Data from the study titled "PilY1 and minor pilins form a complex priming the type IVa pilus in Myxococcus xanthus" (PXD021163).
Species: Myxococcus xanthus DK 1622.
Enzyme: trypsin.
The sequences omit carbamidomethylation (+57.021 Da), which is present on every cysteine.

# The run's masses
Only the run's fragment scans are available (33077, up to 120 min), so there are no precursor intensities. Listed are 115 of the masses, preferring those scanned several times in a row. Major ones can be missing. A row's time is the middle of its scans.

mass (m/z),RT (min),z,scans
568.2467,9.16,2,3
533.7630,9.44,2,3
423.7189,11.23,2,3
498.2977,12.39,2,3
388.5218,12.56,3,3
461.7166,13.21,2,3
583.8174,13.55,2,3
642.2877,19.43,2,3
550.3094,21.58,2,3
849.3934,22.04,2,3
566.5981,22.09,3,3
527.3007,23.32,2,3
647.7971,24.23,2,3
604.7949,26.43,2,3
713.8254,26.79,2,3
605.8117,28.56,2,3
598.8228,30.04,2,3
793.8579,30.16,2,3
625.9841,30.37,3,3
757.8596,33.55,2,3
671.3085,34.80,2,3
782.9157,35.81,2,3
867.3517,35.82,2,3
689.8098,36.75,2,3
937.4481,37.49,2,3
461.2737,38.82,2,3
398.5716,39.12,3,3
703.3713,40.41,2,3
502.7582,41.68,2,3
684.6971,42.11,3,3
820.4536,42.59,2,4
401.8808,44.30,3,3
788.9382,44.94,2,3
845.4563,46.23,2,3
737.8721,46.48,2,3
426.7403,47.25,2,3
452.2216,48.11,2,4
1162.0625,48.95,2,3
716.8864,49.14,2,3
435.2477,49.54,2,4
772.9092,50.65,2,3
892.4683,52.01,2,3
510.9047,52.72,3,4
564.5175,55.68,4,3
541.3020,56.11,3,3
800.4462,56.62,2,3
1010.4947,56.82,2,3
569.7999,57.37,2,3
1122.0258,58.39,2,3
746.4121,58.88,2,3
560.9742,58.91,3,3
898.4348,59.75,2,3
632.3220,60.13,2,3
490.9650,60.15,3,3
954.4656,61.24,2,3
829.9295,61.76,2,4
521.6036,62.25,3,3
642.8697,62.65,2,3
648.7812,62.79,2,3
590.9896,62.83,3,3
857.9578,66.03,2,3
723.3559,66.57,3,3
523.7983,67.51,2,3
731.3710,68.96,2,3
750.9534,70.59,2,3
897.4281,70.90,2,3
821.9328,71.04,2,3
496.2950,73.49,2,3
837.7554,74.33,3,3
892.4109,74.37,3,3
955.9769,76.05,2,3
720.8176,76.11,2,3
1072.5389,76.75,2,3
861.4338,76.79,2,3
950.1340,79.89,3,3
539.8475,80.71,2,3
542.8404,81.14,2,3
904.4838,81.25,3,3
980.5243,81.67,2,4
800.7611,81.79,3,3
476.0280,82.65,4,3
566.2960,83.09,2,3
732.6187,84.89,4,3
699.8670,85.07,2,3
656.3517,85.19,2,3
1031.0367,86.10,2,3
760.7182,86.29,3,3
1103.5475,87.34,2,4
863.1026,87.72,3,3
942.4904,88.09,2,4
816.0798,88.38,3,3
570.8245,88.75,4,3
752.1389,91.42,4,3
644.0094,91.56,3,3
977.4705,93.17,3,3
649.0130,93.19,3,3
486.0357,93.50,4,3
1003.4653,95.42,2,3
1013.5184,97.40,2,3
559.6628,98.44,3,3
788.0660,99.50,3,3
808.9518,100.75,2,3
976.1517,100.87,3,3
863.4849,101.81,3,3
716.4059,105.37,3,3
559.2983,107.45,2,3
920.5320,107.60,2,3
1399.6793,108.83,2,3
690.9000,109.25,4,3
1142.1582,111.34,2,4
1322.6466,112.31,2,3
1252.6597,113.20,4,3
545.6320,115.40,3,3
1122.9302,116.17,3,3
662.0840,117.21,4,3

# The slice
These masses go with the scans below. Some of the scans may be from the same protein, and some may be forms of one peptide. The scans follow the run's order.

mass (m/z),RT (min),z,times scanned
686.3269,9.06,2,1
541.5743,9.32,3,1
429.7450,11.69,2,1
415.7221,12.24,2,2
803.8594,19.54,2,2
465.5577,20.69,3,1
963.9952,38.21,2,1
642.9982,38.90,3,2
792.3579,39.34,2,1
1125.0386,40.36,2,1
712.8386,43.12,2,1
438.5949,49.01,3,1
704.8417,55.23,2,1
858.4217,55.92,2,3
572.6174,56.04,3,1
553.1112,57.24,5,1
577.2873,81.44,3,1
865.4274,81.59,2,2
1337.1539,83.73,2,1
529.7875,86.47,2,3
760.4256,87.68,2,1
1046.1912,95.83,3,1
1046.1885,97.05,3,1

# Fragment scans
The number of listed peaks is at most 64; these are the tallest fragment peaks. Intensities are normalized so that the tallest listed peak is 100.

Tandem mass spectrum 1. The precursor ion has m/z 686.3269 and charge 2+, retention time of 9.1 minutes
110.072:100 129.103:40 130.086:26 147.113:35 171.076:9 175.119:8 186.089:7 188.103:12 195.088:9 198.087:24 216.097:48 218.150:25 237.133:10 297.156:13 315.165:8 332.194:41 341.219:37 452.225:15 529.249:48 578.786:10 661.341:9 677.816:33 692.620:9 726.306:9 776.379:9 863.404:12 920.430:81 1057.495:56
Peak assignments: {"H immonium": 110.072, "y1-H2O": 129.103, "y1-NH3": 130.086, "y1": 147.113, "a2": 188.103, "internal HG": 195.088, "b2-H2O": 198.087, "b2": 216.097, "y2": 218.150, "internal VH": 237.133, "b3-H2O": 297.156, "b3": 315.165, "y3": 332.194, "b4": 452.225, "y10^2+": 529.249, "y11^2+": 578.786, "y6": 661.341, "precursor-NH3^2+": 677.816, "y7": 776.379, "y8": 863.404, "y9": 920.430, "y10": 1057.495}
Peptide: NTVHGSDSLENAK (almost certain)
Protein: Nucleoside diphosphate kinase (ndk, Q1D6I7)

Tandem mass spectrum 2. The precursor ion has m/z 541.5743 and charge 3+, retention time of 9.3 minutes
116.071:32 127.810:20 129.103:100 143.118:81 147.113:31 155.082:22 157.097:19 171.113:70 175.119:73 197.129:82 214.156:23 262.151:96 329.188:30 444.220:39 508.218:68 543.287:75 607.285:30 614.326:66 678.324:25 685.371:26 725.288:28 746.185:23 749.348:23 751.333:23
Peak assignments: {"y1": 175.119, "y4-CH4SO": 444.220, "y4": 508.218, "y5-CH4SO": 543.287, "y5": 607.285, "y6-CH4SO": 614.326, "y6": 678.324}
Peptide: GNKDESDQAAVDAM(ox)R (highly likely)
Protein: Fructose-1,6-bisphosphatase (glpX, Q1D3Z7)

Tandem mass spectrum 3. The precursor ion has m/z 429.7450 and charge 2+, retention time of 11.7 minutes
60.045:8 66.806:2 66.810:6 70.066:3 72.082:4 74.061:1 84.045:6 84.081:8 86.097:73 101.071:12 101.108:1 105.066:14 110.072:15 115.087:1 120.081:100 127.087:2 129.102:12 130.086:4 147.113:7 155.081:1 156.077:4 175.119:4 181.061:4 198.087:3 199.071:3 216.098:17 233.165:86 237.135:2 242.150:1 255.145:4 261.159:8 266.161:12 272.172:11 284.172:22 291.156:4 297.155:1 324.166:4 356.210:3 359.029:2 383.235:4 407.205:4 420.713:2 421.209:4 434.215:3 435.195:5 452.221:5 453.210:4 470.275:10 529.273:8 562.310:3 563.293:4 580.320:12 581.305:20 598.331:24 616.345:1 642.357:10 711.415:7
Peak assignments: {"S immonium": 60.045, "V immonium": 72.082, "Q-NH3 immonium": 84.045, "K-NH3 immonium": 84.081, "L/I immonium": 86.097, "Q immonium": 101.071, "K immonium": 101.108, "H immonium": 110.072, "F immonium": 120.081, "y1-H2O": 129.102, "y1-NH3": 130.086, "y1": 147.113, "internal QS-H2O": 198.087, "internal QS": 216.098, "a2": 233.165, "internal VH": 237.135, "internal IQ": 242.150, "b2": 261.159, "y2-H2O": 266.161, "y2": 284.172, "y5-NH3^2+": 291.156, "internal SVH": 324.166, "y6^2+": 356.210, "y4": 470.275, "y5-H2O": 580.320, "y5-NH3": 581.305, "y5": 598.331, "y6": 711.415}
Peptide: FIQSVHK (almost certain)
Protein: Fructose-1,6-bisphosphatase (glpX, Q1D3Z7)

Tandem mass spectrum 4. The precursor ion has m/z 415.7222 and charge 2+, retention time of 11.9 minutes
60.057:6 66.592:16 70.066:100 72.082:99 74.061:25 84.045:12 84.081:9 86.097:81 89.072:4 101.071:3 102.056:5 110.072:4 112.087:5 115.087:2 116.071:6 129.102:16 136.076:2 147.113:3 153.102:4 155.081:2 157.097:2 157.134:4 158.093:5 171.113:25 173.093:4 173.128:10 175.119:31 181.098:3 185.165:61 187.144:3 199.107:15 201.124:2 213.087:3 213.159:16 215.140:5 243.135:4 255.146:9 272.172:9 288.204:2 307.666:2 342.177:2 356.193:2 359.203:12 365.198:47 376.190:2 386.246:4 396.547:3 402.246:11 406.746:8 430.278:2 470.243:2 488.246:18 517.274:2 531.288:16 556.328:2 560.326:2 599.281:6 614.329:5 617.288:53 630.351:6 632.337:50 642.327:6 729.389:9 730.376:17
Peak assignments: {"P immonium": 70.066, "a1": 74.061, "E-H2O immonium": 84.045, "L/I immonium": 86.097, "E immonium": 102.056, "R-NH3 immonium": 112.087, "y1-NH3": 158.093, "a2": 171.113, "y1": 175.119, "b2-H2O": 181.098, "b2": 199.107, "y2": 288.204, "y5-H2O^2+": 307.666, "y6-H2O^2+": 356.193, "y6^2+": 365.198, "y3": 402.246, "y4": 531.288, "y5-H2O": 614.329, "y5": 632.337, "y6": 729.389}
Peptide: TPTENLR (almost certain)
Protein: Fructose-1,6-bisphosphatase (glpX, Q1D3Z7)

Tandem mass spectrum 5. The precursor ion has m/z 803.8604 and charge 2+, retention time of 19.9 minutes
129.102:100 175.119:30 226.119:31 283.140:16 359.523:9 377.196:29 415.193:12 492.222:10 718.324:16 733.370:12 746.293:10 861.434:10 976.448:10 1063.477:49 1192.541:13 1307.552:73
Peak assignments: {"y1": 175.119, "b3-NH3": 283.140, "y3": 377.196, "b4": 415.193, "y4": 492.222, "y13^2+": 718.324, "y7": 733.370, "b7": 746.293, "y8": 861.434, "y9": 976.448, "y10": 1063.477, "y11": 1192.541, "y12": 1307.552}
Peptide: GNKDESDQAAVDAMR (almost certain)
Protein: Fructose-1,6-bisphosphatase (glpX, Q1D3Z7)

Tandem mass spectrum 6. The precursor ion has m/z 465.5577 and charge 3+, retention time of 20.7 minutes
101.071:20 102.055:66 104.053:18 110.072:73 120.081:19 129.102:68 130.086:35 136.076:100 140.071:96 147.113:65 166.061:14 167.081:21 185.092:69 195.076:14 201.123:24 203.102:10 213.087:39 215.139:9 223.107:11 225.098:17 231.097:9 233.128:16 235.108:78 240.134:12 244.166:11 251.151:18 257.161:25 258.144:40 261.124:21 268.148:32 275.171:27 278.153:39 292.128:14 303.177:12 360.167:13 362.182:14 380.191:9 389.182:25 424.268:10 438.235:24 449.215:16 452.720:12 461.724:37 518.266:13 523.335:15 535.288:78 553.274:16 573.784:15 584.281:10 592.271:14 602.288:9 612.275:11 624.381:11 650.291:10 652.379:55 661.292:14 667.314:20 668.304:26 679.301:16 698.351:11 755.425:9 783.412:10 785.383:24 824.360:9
Peak assignments: {"Q immonium": 101.071, "a1": 102.055, "H immonium": 110.072, "y1-H2O": 129.102, "y1-NH3": 130.086, "Y immonium": 136.076, "y1": 147.113, "a2": 203.102, "b2-H2O": 213.087, "internal HS": 225.098, "b2": 231.097, "internal YP-CO": 233.128, "internal IH": 251.151, "y2-H2O": 257.161, "y2-NH3": 258.144, "internal YP": 261.124, "y4^2+": 268.148, "y2": 275.171, "internal YQ": 292.128, "internal EIH-H2O": 362.182, "internal EIH": 380.191, "internal PYQ": 389.182, "y3": 438.235, "y7-H2O^2+": 452.720, "y7^2+": 461.724, "y8^2+": 518.266, "y4": 535.288, "y9-H2O^2+": 573.784, "b5-H2O": 592.271, "b6-H2O": 679.301, "y5": 698.351, "y6": 785.383}
Peptide: ETEIHSYPYQK (almost certain)
Protein: Nucleoside diphosphate kinase (ndk, Q1D6I7)

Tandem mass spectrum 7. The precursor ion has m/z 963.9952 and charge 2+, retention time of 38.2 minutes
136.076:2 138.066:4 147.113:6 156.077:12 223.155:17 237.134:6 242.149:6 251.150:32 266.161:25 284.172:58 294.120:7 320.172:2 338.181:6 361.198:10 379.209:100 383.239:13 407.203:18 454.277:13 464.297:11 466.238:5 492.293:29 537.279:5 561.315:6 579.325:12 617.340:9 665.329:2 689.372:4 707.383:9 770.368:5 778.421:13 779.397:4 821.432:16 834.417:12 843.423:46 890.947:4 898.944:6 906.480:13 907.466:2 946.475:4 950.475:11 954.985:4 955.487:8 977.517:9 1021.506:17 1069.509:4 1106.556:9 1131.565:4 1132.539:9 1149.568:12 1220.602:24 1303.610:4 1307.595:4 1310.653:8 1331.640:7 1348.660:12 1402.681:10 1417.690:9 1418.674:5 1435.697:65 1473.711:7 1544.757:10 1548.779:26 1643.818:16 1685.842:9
Peak assignments: {"Y immonium": 136.076, "y1": 147.113, "internal HL-CO": 223.155, "internal VH": 237.134, "b2": 242.149, "internal HL": 251.150, "y2-H2O": 266.161, "y2": 284.172, "internal HLS-H2O": 320.172, "internal HLS": 338.181, "b3-H2O": 361.198, "b3": 379.209, "y3": 383.239, "y4": 454.277, "a4": 464.297, "internal QHLS": 466.238, "b4": 492.293, "b5-H2O": 561.315, "b5": 579.325, "y5": 617.340, "b6-H2O": 689.372, "b6": 707.383, "b7": 778.421, "y7": 821.432, "y15-H2O^2+": 834.417, "y15^2+": 843.423, "b16^2+": 890.947, "y16-NH3^2+": 898.944, "b8": 906.480, "y8": 950.475, "precursor-H2O^2+": 954.985, "precursor-NH3^2+": 955.487, "b9": 977.517, "y9": 1021.506, "b10": 1106.556, "y10-H2O": 1131.565, "y10-NH3": 1132.539, "y10": 1149.568, "y11": 1220.602, "b12": 1310.653, "y12-NH3": 1331.640, "y12": 1348.660, "y13-H2O": 1417.690, "y13-NH3": 1418.674, "y13": 1435.697, "b13": 1473.711, "b14": 1544.757, "y14": 1548.779, "b15": 1643.818, "y15": 1685.842}
Peptide: LQHLSQAQAEGFYAVHK (almost certain)
Protein: Nucleoside diphosphate kinase (ndk, Q1D6I7)

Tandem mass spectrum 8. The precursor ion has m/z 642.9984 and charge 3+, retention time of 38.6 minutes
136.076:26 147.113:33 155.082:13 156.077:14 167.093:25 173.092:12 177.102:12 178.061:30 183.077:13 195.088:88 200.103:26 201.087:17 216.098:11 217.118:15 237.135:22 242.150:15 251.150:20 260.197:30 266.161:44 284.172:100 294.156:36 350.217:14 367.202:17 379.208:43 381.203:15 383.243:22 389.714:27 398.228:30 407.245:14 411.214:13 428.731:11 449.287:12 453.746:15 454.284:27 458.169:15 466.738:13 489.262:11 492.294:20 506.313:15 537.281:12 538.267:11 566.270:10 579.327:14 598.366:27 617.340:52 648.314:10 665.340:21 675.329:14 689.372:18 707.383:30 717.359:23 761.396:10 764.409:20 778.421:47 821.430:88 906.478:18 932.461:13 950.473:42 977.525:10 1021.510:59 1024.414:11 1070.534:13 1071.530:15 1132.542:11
The same neutral mass as scan 7, in a different charge state and at about the same time. The peaks in common include that scan's b9, y1, y2, y3, y5, y7, y8 and y9.
Peak assignments: {"Y immonium": 136.076, "y1": 147.113, "internal AE-CO": 173.092, "internal AE-H2O": 183.077, "internal QA": 200.103, "internal AE": 201.087, "internal SQ": 216.098, "internal VH": 237.135, "b2": 242.150, "internal HL": 251.150, "y2-H2O": 266.161, "y2": 284.172, "b3": 379.208, "b7-NH3^2+": 381.203, "y3": 383.243, "b7^2+": 389.714, "b8^2+": 453.746, "y8-H2O^2+": 466.738, "b9^2+": 489.262, "b4": 492.294, "b5": 579.327, "y5": 617.340, "b6-H2O": 689.372, "b6": 707.383, "b7-NH3": 761.396, "y6": 764.409, "b7": 778.421, "y7": 821.430, "b8": 906.478, "y8-H2O": 932.461, "y8": 950.473, "b9": 977.525, "y9": 1021.510, "y10-NH3": 1132.542}
Peptide: LQHLSQAQAEGFYAVHK (almost certain)
Protein: Nucleoside diphosphate kinase (ndk, Q1D6I7)

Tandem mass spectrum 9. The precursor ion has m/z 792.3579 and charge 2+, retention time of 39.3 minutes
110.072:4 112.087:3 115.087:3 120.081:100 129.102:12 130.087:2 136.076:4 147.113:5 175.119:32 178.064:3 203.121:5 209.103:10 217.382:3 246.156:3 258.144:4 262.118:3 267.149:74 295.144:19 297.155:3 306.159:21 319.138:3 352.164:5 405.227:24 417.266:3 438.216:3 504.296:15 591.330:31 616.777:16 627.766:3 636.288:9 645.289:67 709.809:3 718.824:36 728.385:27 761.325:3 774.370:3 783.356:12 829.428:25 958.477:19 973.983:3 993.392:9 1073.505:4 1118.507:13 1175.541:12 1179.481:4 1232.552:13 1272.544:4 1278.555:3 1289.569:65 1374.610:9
Peak assignments: {"H immonium": 110.072, "R-NH3 immonium": 112.087, "F immonium": 120.081, "y1": 175.119, "internal FGG": 262.118, "a2": 267.149, "b2": 295.144, "y2": 306.159, "internal FGGG": 319.138, "b3": 352.164, "y3": 405.227, "y4": 504.296, "y5": 591.330, "y11^2+": 616.777, "y12-H2O^2+": 636.288, "y12^2+": 645.289, "y13^2+": 718.824, "y6": 728.385, "precursor-H2O^2+": 783.356, "y7": 829.428, "y8": 958.477, "b9": 993.392, "y9": 1118.507, "b11": 1179.481, "y11": 1232.552, "y12-NH3": 1272.544, "b12": 1278.555, "y12": 1289.569}
Peptide: FFGGGCETHSVVMR (almost certain)
Protein: Fructose-1,6-bisphosphatase (glpX, Q1D3Z7)

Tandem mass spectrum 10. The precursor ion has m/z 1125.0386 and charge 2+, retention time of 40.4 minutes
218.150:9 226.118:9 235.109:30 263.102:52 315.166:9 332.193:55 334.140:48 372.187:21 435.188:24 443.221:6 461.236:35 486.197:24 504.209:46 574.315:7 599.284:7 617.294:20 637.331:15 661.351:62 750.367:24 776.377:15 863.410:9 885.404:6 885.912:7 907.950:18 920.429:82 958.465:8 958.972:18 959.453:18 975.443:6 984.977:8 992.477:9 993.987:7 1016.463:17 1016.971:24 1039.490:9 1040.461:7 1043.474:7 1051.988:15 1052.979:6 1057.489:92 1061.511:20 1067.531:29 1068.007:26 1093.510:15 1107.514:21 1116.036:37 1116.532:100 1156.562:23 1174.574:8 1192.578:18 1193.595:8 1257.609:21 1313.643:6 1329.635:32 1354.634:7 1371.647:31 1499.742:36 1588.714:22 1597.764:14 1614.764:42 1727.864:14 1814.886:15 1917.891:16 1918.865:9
Relative to scan 1, the neutral mass is about 877.42 Da heavier. Recurring here: that scan's y2, y3, y6, y7, y8, y9 and y10. Moved by the same mass: that scan's b2 to 1093.510 (b10 here), b3 to 1192.578 (b11 here), b4 to 1329.635 (b12 here).
Peak assignments: {"y2": 218.150, "a2": 235.109, "b2": 263.102, "y3-NH3": 315.166, "y3": 332.193, "b3": 334.140, "b4": 435.188, "y4-H2O": 443.221, "y4": 461.236, "b5-H2O": 504.209, "y5": 574.315, "b6-H2O": 617.294, "y6": 661.351, "y14^2+": 750.367, "y7": 776.377, "y8": 863.410, "b17-H2O^2+": 885.912, "y17^2+": 907.950, "y9": 920.429, "y18^2+": 958.465, "y18^2+ 13C": 958.972, "b18^2+": 959.453, "b9-NH3": 975.443, "y19-H2O^2+": 984.977, "b9": 992.477, "y19^2+": 993.987, "b19^2+": 1016.463, "b19^2+ 13C": 1016.971, "y10-H2O": 1039.490, "y10-NH3": 1040.461, "b20-NH3^2+": 1043.474, "b20^2+": 1051.988, "y10": 1057.489, "y20^2+": 1067.531, "b10": 1093.510, "precursor-H2O^2+": 1116.036, "precursor-NH3^2+": 1116.532, "y11": 1156.562, "b11-H2O": 1174.574, "b11": 1192.578, "y12": 1257.609, "b12": 1329.635, "y13-NH3": 1354.634, "y13": 1371.647, "y14": 1499.742, "b15": 1588.714, "y15-NH3": 1597.764, "y15": 1614.764, "y16": 1727.864, "y17": 1814.886, "b18": 1917.891}
Peptide: DFATSIDKNTVHGSDSLENAK (almost certain)
Protein: Nucleoside diphosphate kinase (ndk, Q1D6I7)

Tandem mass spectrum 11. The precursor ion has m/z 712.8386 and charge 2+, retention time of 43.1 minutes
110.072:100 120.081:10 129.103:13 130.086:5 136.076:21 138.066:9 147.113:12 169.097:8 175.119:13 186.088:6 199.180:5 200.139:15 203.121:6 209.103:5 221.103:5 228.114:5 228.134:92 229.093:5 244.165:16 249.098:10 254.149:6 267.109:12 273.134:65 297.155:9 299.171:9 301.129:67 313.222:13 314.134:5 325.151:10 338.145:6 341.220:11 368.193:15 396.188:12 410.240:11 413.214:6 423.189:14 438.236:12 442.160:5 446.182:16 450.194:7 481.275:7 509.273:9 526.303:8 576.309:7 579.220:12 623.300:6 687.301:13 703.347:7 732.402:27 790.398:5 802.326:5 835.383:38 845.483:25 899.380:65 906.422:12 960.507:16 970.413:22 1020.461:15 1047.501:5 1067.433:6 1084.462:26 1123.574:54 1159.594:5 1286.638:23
Peak assignments: {"y1-H2O": 129.103, "y1-NH3": 130.086, "Y immonium": 136.076, "y1": 147.113, "a3": 200.139, "b3": 228.134, "internal LNA": 299.171, "a4": 313.222, "internal PDT": 314.134, "b4": 341.220, "y3": 423.189, "b5-NH3": 438.236, "y7^2+": 450.194, "b6-NH3": 509.273, "b6": 526.303, "y5-CH4SO": 623.300, "y5": 687.301, "y6": 802.326, "y7-CH4SO": 835.383, "y7": 899.380, "y8-CH4SO": 906.422, "y8": 970.413, "y9-CH4SO": 1020.461, "y9-NH3": 1067.433, "y9": 1084.462}
Peptide: GGLLNAPDTYM(ox)EK (almost certain)
Protein: Fructose-1,6-bisphosphatase (glpX, Q1D3Z7)
Apparently also in the isolation window: HYYDIGVAVSGSR, 2+, precursor 712.35. Ions: y1 175.119, b2 301.129, y6 576.309, b4 579.220, y8 732.402, y9 845.483, y10 960.507, y11 1123.574, y12 1286.638

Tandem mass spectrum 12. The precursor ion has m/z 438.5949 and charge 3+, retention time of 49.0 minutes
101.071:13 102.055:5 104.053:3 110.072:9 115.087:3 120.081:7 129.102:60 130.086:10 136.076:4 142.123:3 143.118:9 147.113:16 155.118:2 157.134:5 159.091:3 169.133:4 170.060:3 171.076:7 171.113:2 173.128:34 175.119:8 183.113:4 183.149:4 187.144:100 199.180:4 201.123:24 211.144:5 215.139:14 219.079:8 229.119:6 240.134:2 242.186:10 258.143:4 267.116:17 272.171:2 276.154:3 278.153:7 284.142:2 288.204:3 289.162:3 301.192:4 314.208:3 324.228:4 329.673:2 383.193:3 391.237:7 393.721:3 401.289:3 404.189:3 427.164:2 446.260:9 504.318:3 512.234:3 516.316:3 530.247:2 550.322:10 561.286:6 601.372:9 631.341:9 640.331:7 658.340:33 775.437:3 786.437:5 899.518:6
Peak assignments: {"E immonium": 102.055, "y1-H2O": 129.102, "y1-NH3": 130.086, "y1": 147.113, "a2": 187.144, "b2": 215.139, "y2-H2O": 258.143, "y2": 276.154, "internal LSI": 314.208, "y6^2+": 329.673, "internal PDGL": 383.193, "y7^2+": 393.721, "y4": 446.260, "internal PDGLE": 512.234, "y10^2+": 550.322, "y5": 561.286, "y6-H2O": 640.331, "y6": 658.340, "y7": 786.437, "y8": 899.518}
Peptide: TLSIIKPDGLEK (almost certain)
Protein: Nucleoside diphosphate kinase (ndk, Q1D6I7)

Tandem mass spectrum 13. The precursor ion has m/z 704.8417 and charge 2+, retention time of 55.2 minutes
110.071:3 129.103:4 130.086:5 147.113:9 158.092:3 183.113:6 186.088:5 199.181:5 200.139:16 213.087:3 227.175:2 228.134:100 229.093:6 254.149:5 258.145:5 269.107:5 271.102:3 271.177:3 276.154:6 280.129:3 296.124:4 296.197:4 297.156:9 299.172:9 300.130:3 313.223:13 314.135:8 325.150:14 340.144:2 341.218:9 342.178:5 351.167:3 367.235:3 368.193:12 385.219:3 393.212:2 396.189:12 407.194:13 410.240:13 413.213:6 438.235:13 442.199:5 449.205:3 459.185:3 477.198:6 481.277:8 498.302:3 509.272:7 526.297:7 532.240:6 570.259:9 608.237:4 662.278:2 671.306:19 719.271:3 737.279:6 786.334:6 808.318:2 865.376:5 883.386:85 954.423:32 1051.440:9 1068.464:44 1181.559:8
Against scan 11, this peptide measures about 15.99 Da lighter. The peaks in common include that scan's b3, b4, b6 and y1. Shifted by that mass, divided by the ion's charge: scan 11's y3 to 407.194, y5 to 671.306, y6 to 786.334, y7 to 883.386, y7^2+ to 442.199.
Peak assignments: {"y1-H2O": 129.103, "y1-NH3": 130.086, "y1": 147.113, "internal NA-CO": 158.092, "internal NA": 186.088, "internal LL-CO": 199.181, "a3": 200.139, "internal PD": 213.087, "internal LL": 227.175, "b3": 228.134, "y2-H2O": 258.145, "y2": 276.154, "internal PDT-H2O": 296.124, "internal LNA": 299.172, "a4": 313.223, "internal PDT": 314.135, "b4": 341.218, "y3": 407.194, "b5-NH3": 438.235, "y7^2+": 442.199, "internal PDTY": 477.198, "a6": 498.302, "b6-NH3": 509.272, "b6": 526.297, "y4": 570.259, "internal PDTYM": 608.237, "y5": 671.306, "internal PDTYME": 737.279, "y6": 786.334, "y7-H2O": 865.376, "y7": 883.386, "y8": 954.423, "y9-NH3": 1051.440, "y9": 1068.464, "y10": 1181.559}
Peptide: GGLLNAPDTYMEK (almost certain)
Protein: Fructose-1,6-bisphosphatase (glpX, Q1D3Z7)

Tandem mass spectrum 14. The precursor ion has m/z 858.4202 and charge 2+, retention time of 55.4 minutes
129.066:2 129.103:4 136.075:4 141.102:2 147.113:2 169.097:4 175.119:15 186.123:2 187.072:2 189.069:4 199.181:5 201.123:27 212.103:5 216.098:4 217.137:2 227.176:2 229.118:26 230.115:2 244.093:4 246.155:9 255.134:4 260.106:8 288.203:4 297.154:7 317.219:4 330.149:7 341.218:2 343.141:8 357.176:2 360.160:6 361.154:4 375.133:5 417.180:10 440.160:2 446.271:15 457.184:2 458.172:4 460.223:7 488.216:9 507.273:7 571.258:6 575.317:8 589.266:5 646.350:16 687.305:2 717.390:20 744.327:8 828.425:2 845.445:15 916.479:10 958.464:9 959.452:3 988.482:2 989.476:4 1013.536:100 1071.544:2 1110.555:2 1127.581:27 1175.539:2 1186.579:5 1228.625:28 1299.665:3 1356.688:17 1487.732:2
Peak assignments: {"internal GA": 129.066, "internal PA-CO": 141.102, "internal PA": 169.097, "y1": 175.119, "internal EG": 187.072, "internal MG": 189.069, "a2": 201.123, "internal NP": 212.103, "internal TN": 216.098, "b2": 229.118, "internal GAT": 230.115, "internal MGA": 260.106, "y2": 288.203, "internal PAQ": 297.154, "b3": 360.160, "internal MGAT": 361.154, "b4": 417.180, "y4": 446.271, "a5": 460.223, "b5": 488.216, "y10^2+": 507.273, "b6-H2O": 571.258, "y5": 575.317, "b6": 589.266, "y6": 646.350, "y7": 717.390, "y8-NH3": 828.425, "y8": 845.445, "y9": 916.479, "y10": 1013.536, "y11-NH3": 1110.555, "y11": 1127.581, "y12": 1228.625, "y13": 1299.665, "y14": 1356.688, "y15": 1487.732}
Peptide: DIMGATNPAQAAEGTIR (almost certain)
Protein: Nucleoside diphosphate kinase (ndk, Q1D6I7)

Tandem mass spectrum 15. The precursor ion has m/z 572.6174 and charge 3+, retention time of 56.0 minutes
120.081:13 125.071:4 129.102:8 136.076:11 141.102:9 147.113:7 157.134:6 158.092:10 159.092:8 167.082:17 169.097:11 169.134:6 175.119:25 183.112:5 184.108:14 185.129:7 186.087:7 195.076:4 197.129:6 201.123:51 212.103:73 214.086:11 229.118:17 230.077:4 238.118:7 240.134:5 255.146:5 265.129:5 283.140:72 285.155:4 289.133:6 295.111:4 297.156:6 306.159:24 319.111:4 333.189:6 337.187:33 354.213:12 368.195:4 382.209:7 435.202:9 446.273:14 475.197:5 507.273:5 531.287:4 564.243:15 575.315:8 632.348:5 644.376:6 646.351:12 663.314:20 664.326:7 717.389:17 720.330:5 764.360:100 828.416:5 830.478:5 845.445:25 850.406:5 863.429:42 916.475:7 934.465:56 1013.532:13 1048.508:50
Same neutral mass as scan 14, at another charge. Recurring here: scan 14's y4, y5, y6, y7, y8, y9, y10 and y10^2+.
Peak assignments: {"y1-NH3": 158.092, "y1": 175.119, "a2": 201.123, "b2": 229.118, "internal NPA": 283.140, "internal PAQ": 297.156, "internal PAQA": 368.195, "y4": 446.273, "y10^2+": 507.273, "y5": 575.315, "y6": 646.351, "y7": 717.389, "y8-NH3": 828.416, "y8": 845.445, "y9": 916.475, "y10": 1013.532}
Peptide: DIMGATNPAQAAEGTIR (almost certain)
Protein: Nucleoside diphosphate kinase (ndk, Q1D6I7)

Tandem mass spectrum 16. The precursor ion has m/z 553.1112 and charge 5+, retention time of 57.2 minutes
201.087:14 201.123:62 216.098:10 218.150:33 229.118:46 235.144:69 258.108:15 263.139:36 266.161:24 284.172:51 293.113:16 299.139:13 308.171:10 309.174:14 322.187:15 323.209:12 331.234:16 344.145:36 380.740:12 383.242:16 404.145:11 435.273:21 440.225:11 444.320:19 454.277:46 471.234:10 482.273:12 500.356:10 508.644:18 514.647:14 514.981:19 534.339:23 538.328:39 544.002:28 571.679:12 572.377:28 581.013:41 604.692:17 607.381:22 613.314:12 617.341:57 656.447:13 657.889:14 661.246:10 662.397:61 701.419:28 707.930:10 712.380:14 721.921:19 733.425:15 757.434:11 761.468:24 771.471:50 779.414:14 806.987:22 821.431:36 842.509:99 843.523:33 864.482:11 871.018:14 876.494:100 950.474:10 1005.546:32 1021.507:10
Against scan 7, the neutral mass is about 834.54 Da heavier. Recurring here: scan 7's y2, y3, y4, y5, y7, y8 and y9.
Peak assignments: {"internal AEG": 258.108, "y2-H2O": 266.161, "y2": 284.172, "internal AVH": 308.171, "y5^2+": 309.174, "y3": 383.242, "y4": 454.277, "internal YAVH": 471.234, "b14^3+": 514.647, "b14^3+ 13C": 514.981, "b15^3+": 538.328, "b16^3+": 581.013, "b17^3+": 604.692, "b11^2+": 607.381, "y5": 617.341, "b14^2+": 771.471, "b15^2+": 806.987, "y7": 821.431, "y23^3+": 864.482, "b16^2+": 871.018, "y8": 950.474, "y9": 1021.507}
Peptide: GLKPVAIRLQHLSQAQAEGFYAVHK (highly likely)
Protein: Nucleoside diphosphate kinase (ndk, Q1D6I7)

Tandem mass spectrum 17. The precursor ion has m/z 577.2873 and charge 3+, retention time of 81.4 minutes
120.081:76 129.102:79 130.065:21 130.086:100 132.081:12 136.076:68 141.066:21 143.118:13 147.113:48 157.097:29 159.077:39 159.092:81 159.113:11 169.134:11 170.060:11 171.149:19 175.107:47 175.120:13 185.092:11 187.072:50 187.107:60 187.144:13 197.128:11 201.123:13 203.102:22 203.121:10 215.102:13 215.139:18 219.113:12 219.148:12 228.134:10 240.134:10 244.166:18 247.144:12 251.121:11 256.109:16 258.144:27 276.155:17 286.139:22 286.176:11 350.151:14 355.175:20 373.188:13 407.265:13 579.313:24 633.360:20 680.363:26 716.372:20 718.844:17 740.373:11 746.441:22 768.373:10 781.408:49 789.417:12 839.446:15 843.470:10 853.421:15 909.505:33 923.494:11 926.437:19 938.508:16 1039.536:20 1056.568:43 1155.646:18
Peak assignments: {"F immonium": 120.081, "y1-H2O": 129.102, "y1-NH3": 130.086, "y1": 147.113, "a2": 159.077, "b2": 187.072, "a3": 258.144, "b3": 286.139, "internal MFA": 350.151, "y3": 407.265, "y5": 579.313, "y6": 680.363, "y7": 781.408}
Peptide: GEVMFAASGVTTGDFLK (highly likely)
Protein: Fructose-1,6-bisphosphatase (glpX, Q1D3Z7)
Apparently also in the isolation window: TTWSVVFYLEQTKK, 3+, precursor 577.31. Ions: b2 203.102, y5 633.360, y6 746.441, y7 909.505, y8 1056.568, y9 1155.646

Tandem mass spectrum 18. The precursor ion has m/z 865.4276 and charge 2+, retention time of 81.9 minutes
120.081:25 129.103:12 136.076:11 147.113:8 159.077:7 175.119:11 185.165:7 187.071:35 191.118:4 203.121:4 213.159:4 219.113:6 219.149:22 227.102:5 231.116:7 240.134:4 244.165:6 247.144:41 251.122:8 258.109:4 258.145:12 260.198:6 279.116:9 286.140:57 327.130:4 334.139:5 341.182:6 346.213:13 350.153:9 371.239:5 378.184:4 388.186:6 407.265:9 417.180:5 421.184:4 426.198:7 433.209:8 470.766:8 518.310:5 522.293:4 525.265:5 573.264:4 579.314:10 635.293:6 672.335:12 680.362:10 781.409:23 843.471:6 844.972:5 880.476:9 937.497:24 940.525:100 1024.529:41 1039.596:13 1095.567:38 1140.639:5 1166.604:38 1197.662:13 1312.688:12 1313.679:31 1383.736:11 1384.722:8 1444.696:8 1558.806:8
Same neutral mass as scan 17, in a different charge state and at about the same time. The peaks in common include scan 17's b2, b3, y1, y3, y5, y6 and y7.
Peak assignments: {"F immonium": 120.081, "y1-H2O": 129.103, "y1": 147.113, "a2": 159.077, "b2": 187.071, "internal FA-CO": 191.118, "internal VM-CO": 203.121, "internal FA": 219.113, "internal VM": 231.116, "internal MF-CO": 251.122, "a3": 258.145, "y2": 260.198, "internal MF": 279.116, "b3": 286.140, "internal MFA": 350.153, "internal VMF": 378.184, "y3": 407.265, "b4": 417.180, "internal GDFL": 433.209, "y4": 522.293, "y5": 579.314, "y6": 680.362, "y7": 781.409, "y8": 880.476, "y9": 937.497, "y10": 1024.529, "y11": 1095.567, "y12": 1166.604, "y13": 1313.679}
Peptide: GEVMFAASGVTTGDFLK (almost certain)
Protein: Fructose-1,6-bisphosphatase (glpX, Q1D3Z7)

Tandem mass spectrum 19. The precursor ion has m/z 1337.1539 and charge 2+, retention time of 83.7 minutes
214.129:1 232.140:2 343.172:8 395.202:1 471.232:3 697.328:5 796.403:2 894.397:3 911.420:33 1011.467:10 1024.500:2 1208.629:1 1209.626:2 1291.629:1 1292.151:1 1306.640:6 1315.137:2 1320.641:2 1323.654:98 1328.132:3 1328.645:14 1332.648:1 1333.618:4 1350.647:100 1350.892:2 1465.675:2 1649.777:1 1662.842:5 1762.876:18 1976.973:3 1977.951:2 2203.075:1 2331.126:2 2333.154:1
Peak assignments: {"b2": 214.129, "y2": 232.140, "b3": 343.172, "y3": 395.202, "b5": 471.232, "b7": 697.328, "b8": 796.403, "b9-NH3": 894.397, "b9": 911.420, "y9": 1011.467, "b10": 1024.500, "b12": 1208.629, "b13-NH3": 1306.640, "b13": 1323.654, "precursor-H2O^2+": 1328.132, "precursor-NH3^2+": 1328.645, "y12-H2O": 1332.648, "y12-NH3": 1333.618, "y12": 1350.647, "y13": 1465.675, "y15": 1649.777, "b16": 1662.842, "y16": 1762.876, "y18": 1976.973, "y20": 2203.075, "y22": 2331.126}
Peptide: RGEGAPEVDIALDPLEGTNLCAYGR (almost certain)
Protein: Fructose-1,6-bisphosphatase (glpX, Q1D3Z7)

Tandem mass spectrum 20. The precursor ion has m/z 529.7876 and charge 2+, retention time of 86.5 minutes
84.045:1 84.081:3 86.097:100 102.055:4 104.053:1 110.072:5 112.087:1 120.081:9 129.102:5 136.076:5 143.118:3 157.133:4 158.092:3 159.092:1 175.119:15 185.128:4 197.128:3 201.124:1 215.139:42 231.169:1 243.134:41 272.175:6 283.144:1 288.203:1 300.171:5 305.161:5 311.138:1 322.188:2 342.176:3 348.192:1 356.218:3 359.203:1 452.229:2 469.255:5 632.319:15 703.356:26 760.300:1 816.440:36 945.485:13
Peak assignments: {"E-H2O immonium": 84.045, "L/I immonium": 86.097, "E immonium": 102.055, "R-NH3 immonium": 112.087, "F immonium": 120.081, "Y immonium": 136.076, "internal IA-CO": 157.133, "y1-NH3": 158.092, "y1": 175.119, "internal IA": 185.128, "a2": 215.139, "b2": 243.134, "internal YF-CO": 283.144, "y2-NH3": 305.161, "internal YF": 311.138, "y2": 322.188, "internal IAY": 348.192, "b3": 356.218, "y3-NH3": 452.229, "y3": 469.255, "y4": 632.319, "y5": 703.356, "y6": 816.440, "y7": 945.485}
Peptide: IEIAYFFR (almost certain)
Protein: Nucleoside diphosphate kinase (ndk, Q1D6I7)

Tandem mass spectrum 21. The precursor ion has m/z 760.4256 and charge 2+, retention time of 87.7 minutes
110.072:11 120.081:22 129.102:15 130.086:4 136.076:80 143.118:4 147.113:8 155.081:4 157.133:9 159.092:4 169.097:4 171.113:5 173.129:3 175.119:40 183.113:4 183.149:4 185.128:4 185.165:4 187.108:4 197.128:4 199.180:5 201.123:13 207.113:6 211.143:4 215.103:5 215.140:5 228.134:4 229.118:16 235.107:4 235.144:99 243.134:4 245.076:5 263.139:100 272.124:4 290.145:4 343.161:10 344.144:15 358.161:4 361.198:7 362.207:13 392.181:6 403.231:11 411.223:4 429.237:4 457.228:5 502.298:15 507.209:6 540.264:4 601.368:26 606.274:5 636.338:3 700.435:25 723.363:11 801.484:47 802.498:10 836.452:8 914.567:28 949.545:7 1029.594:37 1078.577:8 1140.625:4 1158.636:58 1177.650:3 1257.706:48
Peak assignments: {"Y immonium": 136.076, "internal TV-CO": 173.129, "y1": 175.119, "internal TV-H2O": 183.113, "internal LT-H2O": 197.128, "internal TV": 201.123, "internal LT": 215.140, "internal VE": 229.118, "a2": 235.144, "internal ED": 245.076, "b2": 263.139, "y2": 290.145, "internal VED": 344.144, "internal EDL": 358.161, "b3": 362.207, "internal YVE": 392.181, "y3": 403.231, "internal DLTV": 429.237, "internal VEDL": 457.228, "y4": 502.298, "internal YVED": 507.209, "y5": 601.368, "b5": 606.274, "y6": 700.435, "y7": 801.484, "y8": 914.567, "y9": 1029.594, "y10-H2O": 1140.625, "y10": 1158.636, "y11": 1257.706}
Peptide: VYVEDLTVVVLDR (almost certain)
Protein: Fructose-1,6-bisphosphatase (glpX, Q1D3Z7)

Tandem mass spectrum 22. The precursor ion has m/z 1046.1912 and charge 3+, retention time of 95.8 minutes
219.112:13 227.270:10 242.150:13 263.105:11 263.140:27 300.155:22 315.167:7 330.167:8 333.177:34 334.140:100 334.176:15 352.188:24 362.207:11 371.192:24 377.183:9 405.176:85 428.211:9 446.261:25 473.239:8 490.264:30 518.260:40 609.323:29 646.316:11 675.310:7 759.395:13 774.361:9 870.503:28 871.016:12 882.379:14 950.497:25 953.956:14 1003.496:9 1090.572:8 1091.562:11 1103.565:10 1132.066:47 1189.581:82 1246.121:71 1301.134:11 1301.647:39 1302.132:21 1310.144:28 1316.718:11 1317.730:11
Peak assignments: {"b2": 219.112, "internal LQ": 242.150, "internal DAL": 300.155, "y3-H2O": 315.167, "y3": 333.177, "b3": 334.140, "internal YIG": 334.176, "a4": 377.183, "b4": 405.176, "internal DALQ": 428.211, "y4": 446.261, "a5": 490.264, "b5": 518.260, "y5": 609.323, "b6": 646.316, "b7": 759.395, "y8": 950.497, "y17^2+": 953.956, "y18^2+": 1003.496, "y20^2+": 1103.565, "y21^2+": 1132.066, "y22^2+": 1189.581, "y23^2+": 1246.121, "y24-H2O^2+": 1301.134, "y24-NH3^2+": 1301.647, "y24^2+": 1310.144}
Peptide: AFDALQIDGTVVIGEGERDEAPMLYIGEK (almost certain)
Protein: Fructose-1,6-bisphosphatase (glpX, Q1D3Z7)

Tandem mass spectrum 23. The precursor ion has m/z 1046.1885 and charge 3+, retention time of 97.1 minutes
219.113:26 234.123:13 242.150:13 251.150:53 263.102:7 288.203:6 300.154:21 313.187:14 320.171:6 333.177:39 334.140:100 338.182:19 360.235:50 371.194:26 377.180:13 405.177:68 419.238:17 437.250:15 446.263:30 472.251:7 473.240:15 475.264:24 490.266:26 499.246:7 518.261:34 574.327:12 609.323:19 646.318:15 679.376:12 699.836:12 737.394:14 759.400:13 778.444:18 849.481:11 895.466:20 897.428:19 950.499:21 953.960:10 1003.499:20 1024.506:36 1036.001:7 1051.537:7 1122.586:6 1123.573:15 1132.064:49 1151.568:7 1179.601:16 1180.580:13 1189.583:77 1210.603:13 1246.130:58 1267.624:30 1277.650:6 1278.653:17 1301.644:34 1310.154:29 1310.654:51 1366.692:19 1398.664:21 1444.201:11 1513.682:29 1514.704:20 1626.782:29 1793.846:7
The same precursor as scan 22. The peaks in common include scan 22's y5, y8, y17^2+, y18^2+, y21^2+, y22^2+, y23^2+ and y24^2+.
Peak assignments: {"b2": 219.113, "internal LQ": 242.150, "internal FD": 263.102, "internal DAL": 300.154, "internal ALQ": 313.187, "y3": 333.177, "b3": 334.140, "a4": 377.180, "b4": 405.177, "y4": 446.263, "a5": 490.266, "b5": 518.261, "y5": 609.323, "b6": 646.318, "b7": 759.400, "y16^2+": 897.428, "y8": 950.499, "y17^2+": 953.960, "y18^2+": 1003.499, "y21-NH3^2+": 1123.573, "y21^2+": 1132.064, "y22-H2O^2+": 1180.580, "y22^2+": 1189.583, "y23^2+": 1246.130, "y24-NH3^2+": 1301.644, "y24^2+": 1310.154, "y24^2+ 13C": 1310.654, "y25^2+": 1366.692, "y16": 1793.846}
Peptide: AFDALQIDGTVVIGEGERDEAPMLYIGEK (almost certain)
Protein: Fructose-1,6-bisphosphatase (glpX, Q1D3Z7)

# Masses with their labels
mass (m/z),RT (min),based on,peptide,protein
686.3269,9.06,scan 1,NTVHGSDSLENAK,ndk
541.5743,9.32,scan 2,GNKDESDQAAVDAM(ox)R,glpX
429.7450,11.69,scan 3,FIQSVHK,glpX
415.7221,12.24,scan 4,TPTENLR,glpX
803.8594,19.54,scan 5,GNKDESDQAAVDAMR,glpX
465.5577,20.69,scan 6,ETEIHSYPYQK,ndk
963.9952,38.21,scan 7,LQHLSQAQAEGFYAVHK,ndk
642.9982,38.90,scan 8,LQHLSQAQAEGFYAVHK,ndk
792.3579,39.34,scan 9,FFGGGCETHSVVMR,glpX
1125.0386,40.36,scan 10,DFATSIDKNTVHGSDSLENAK,ndk
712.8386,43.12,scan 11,GGLLNAPDTYM(ox)EK,glpX
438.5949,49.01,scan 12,TLSIIKPDGLEK,ndk
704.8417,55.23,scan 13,GGLLNAPDTYMEK,glpX
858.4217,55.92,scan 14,DIMGATNPAQAAEGTIR,ndk
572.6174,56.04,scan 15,DIMGATNPAQAAEGTIR,ndk
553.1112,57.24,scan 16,GLKPVAIRLQHLSQAQAEGFYAVHK,ndk
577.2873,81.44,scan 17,GEVMFAASGVTTGDFLK,glpX
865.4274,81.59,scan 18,GEVMFAASGVTTGDFLK,glpX
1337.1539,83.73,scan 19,RGEGAPEVDIALDPLEGTNLCAYGR,glpX
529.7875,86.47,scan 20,IEIAYFFR,ndk
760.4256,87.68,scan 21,VYVEDLTVVVLDR,glpX
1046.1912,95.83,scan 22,AFDALQIDGTVVIGEGERDEAPMLYIGEK,glpX
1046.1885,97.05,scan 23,AFDALQIDGTVVIGEGERDEAPMLYIGEK,glpX

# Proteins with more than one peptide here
- Scans 1, 6, 7, 8, 10, 12, 14, 15, 16 and 20: 8 peptides of Nucleoside diphosphate kinase (ndk, Q1D6I7). These scans cover residues 6-17, 31-55, 88-104 and 106-145 of its 145 residues.
- Scans 2, 3, 4, 5, 9, 11, 13, 17, 18, 19, 21, 22 and 23: 9 peptides of Fructose-1,6-bisphosphatase (glpX, Q1D3Z7). These scans cover residues 27-41, 43-71, 75-99, 112-124, 140-146, 154-166, 265-281, 285-298 and 306-312 of its 321 residues.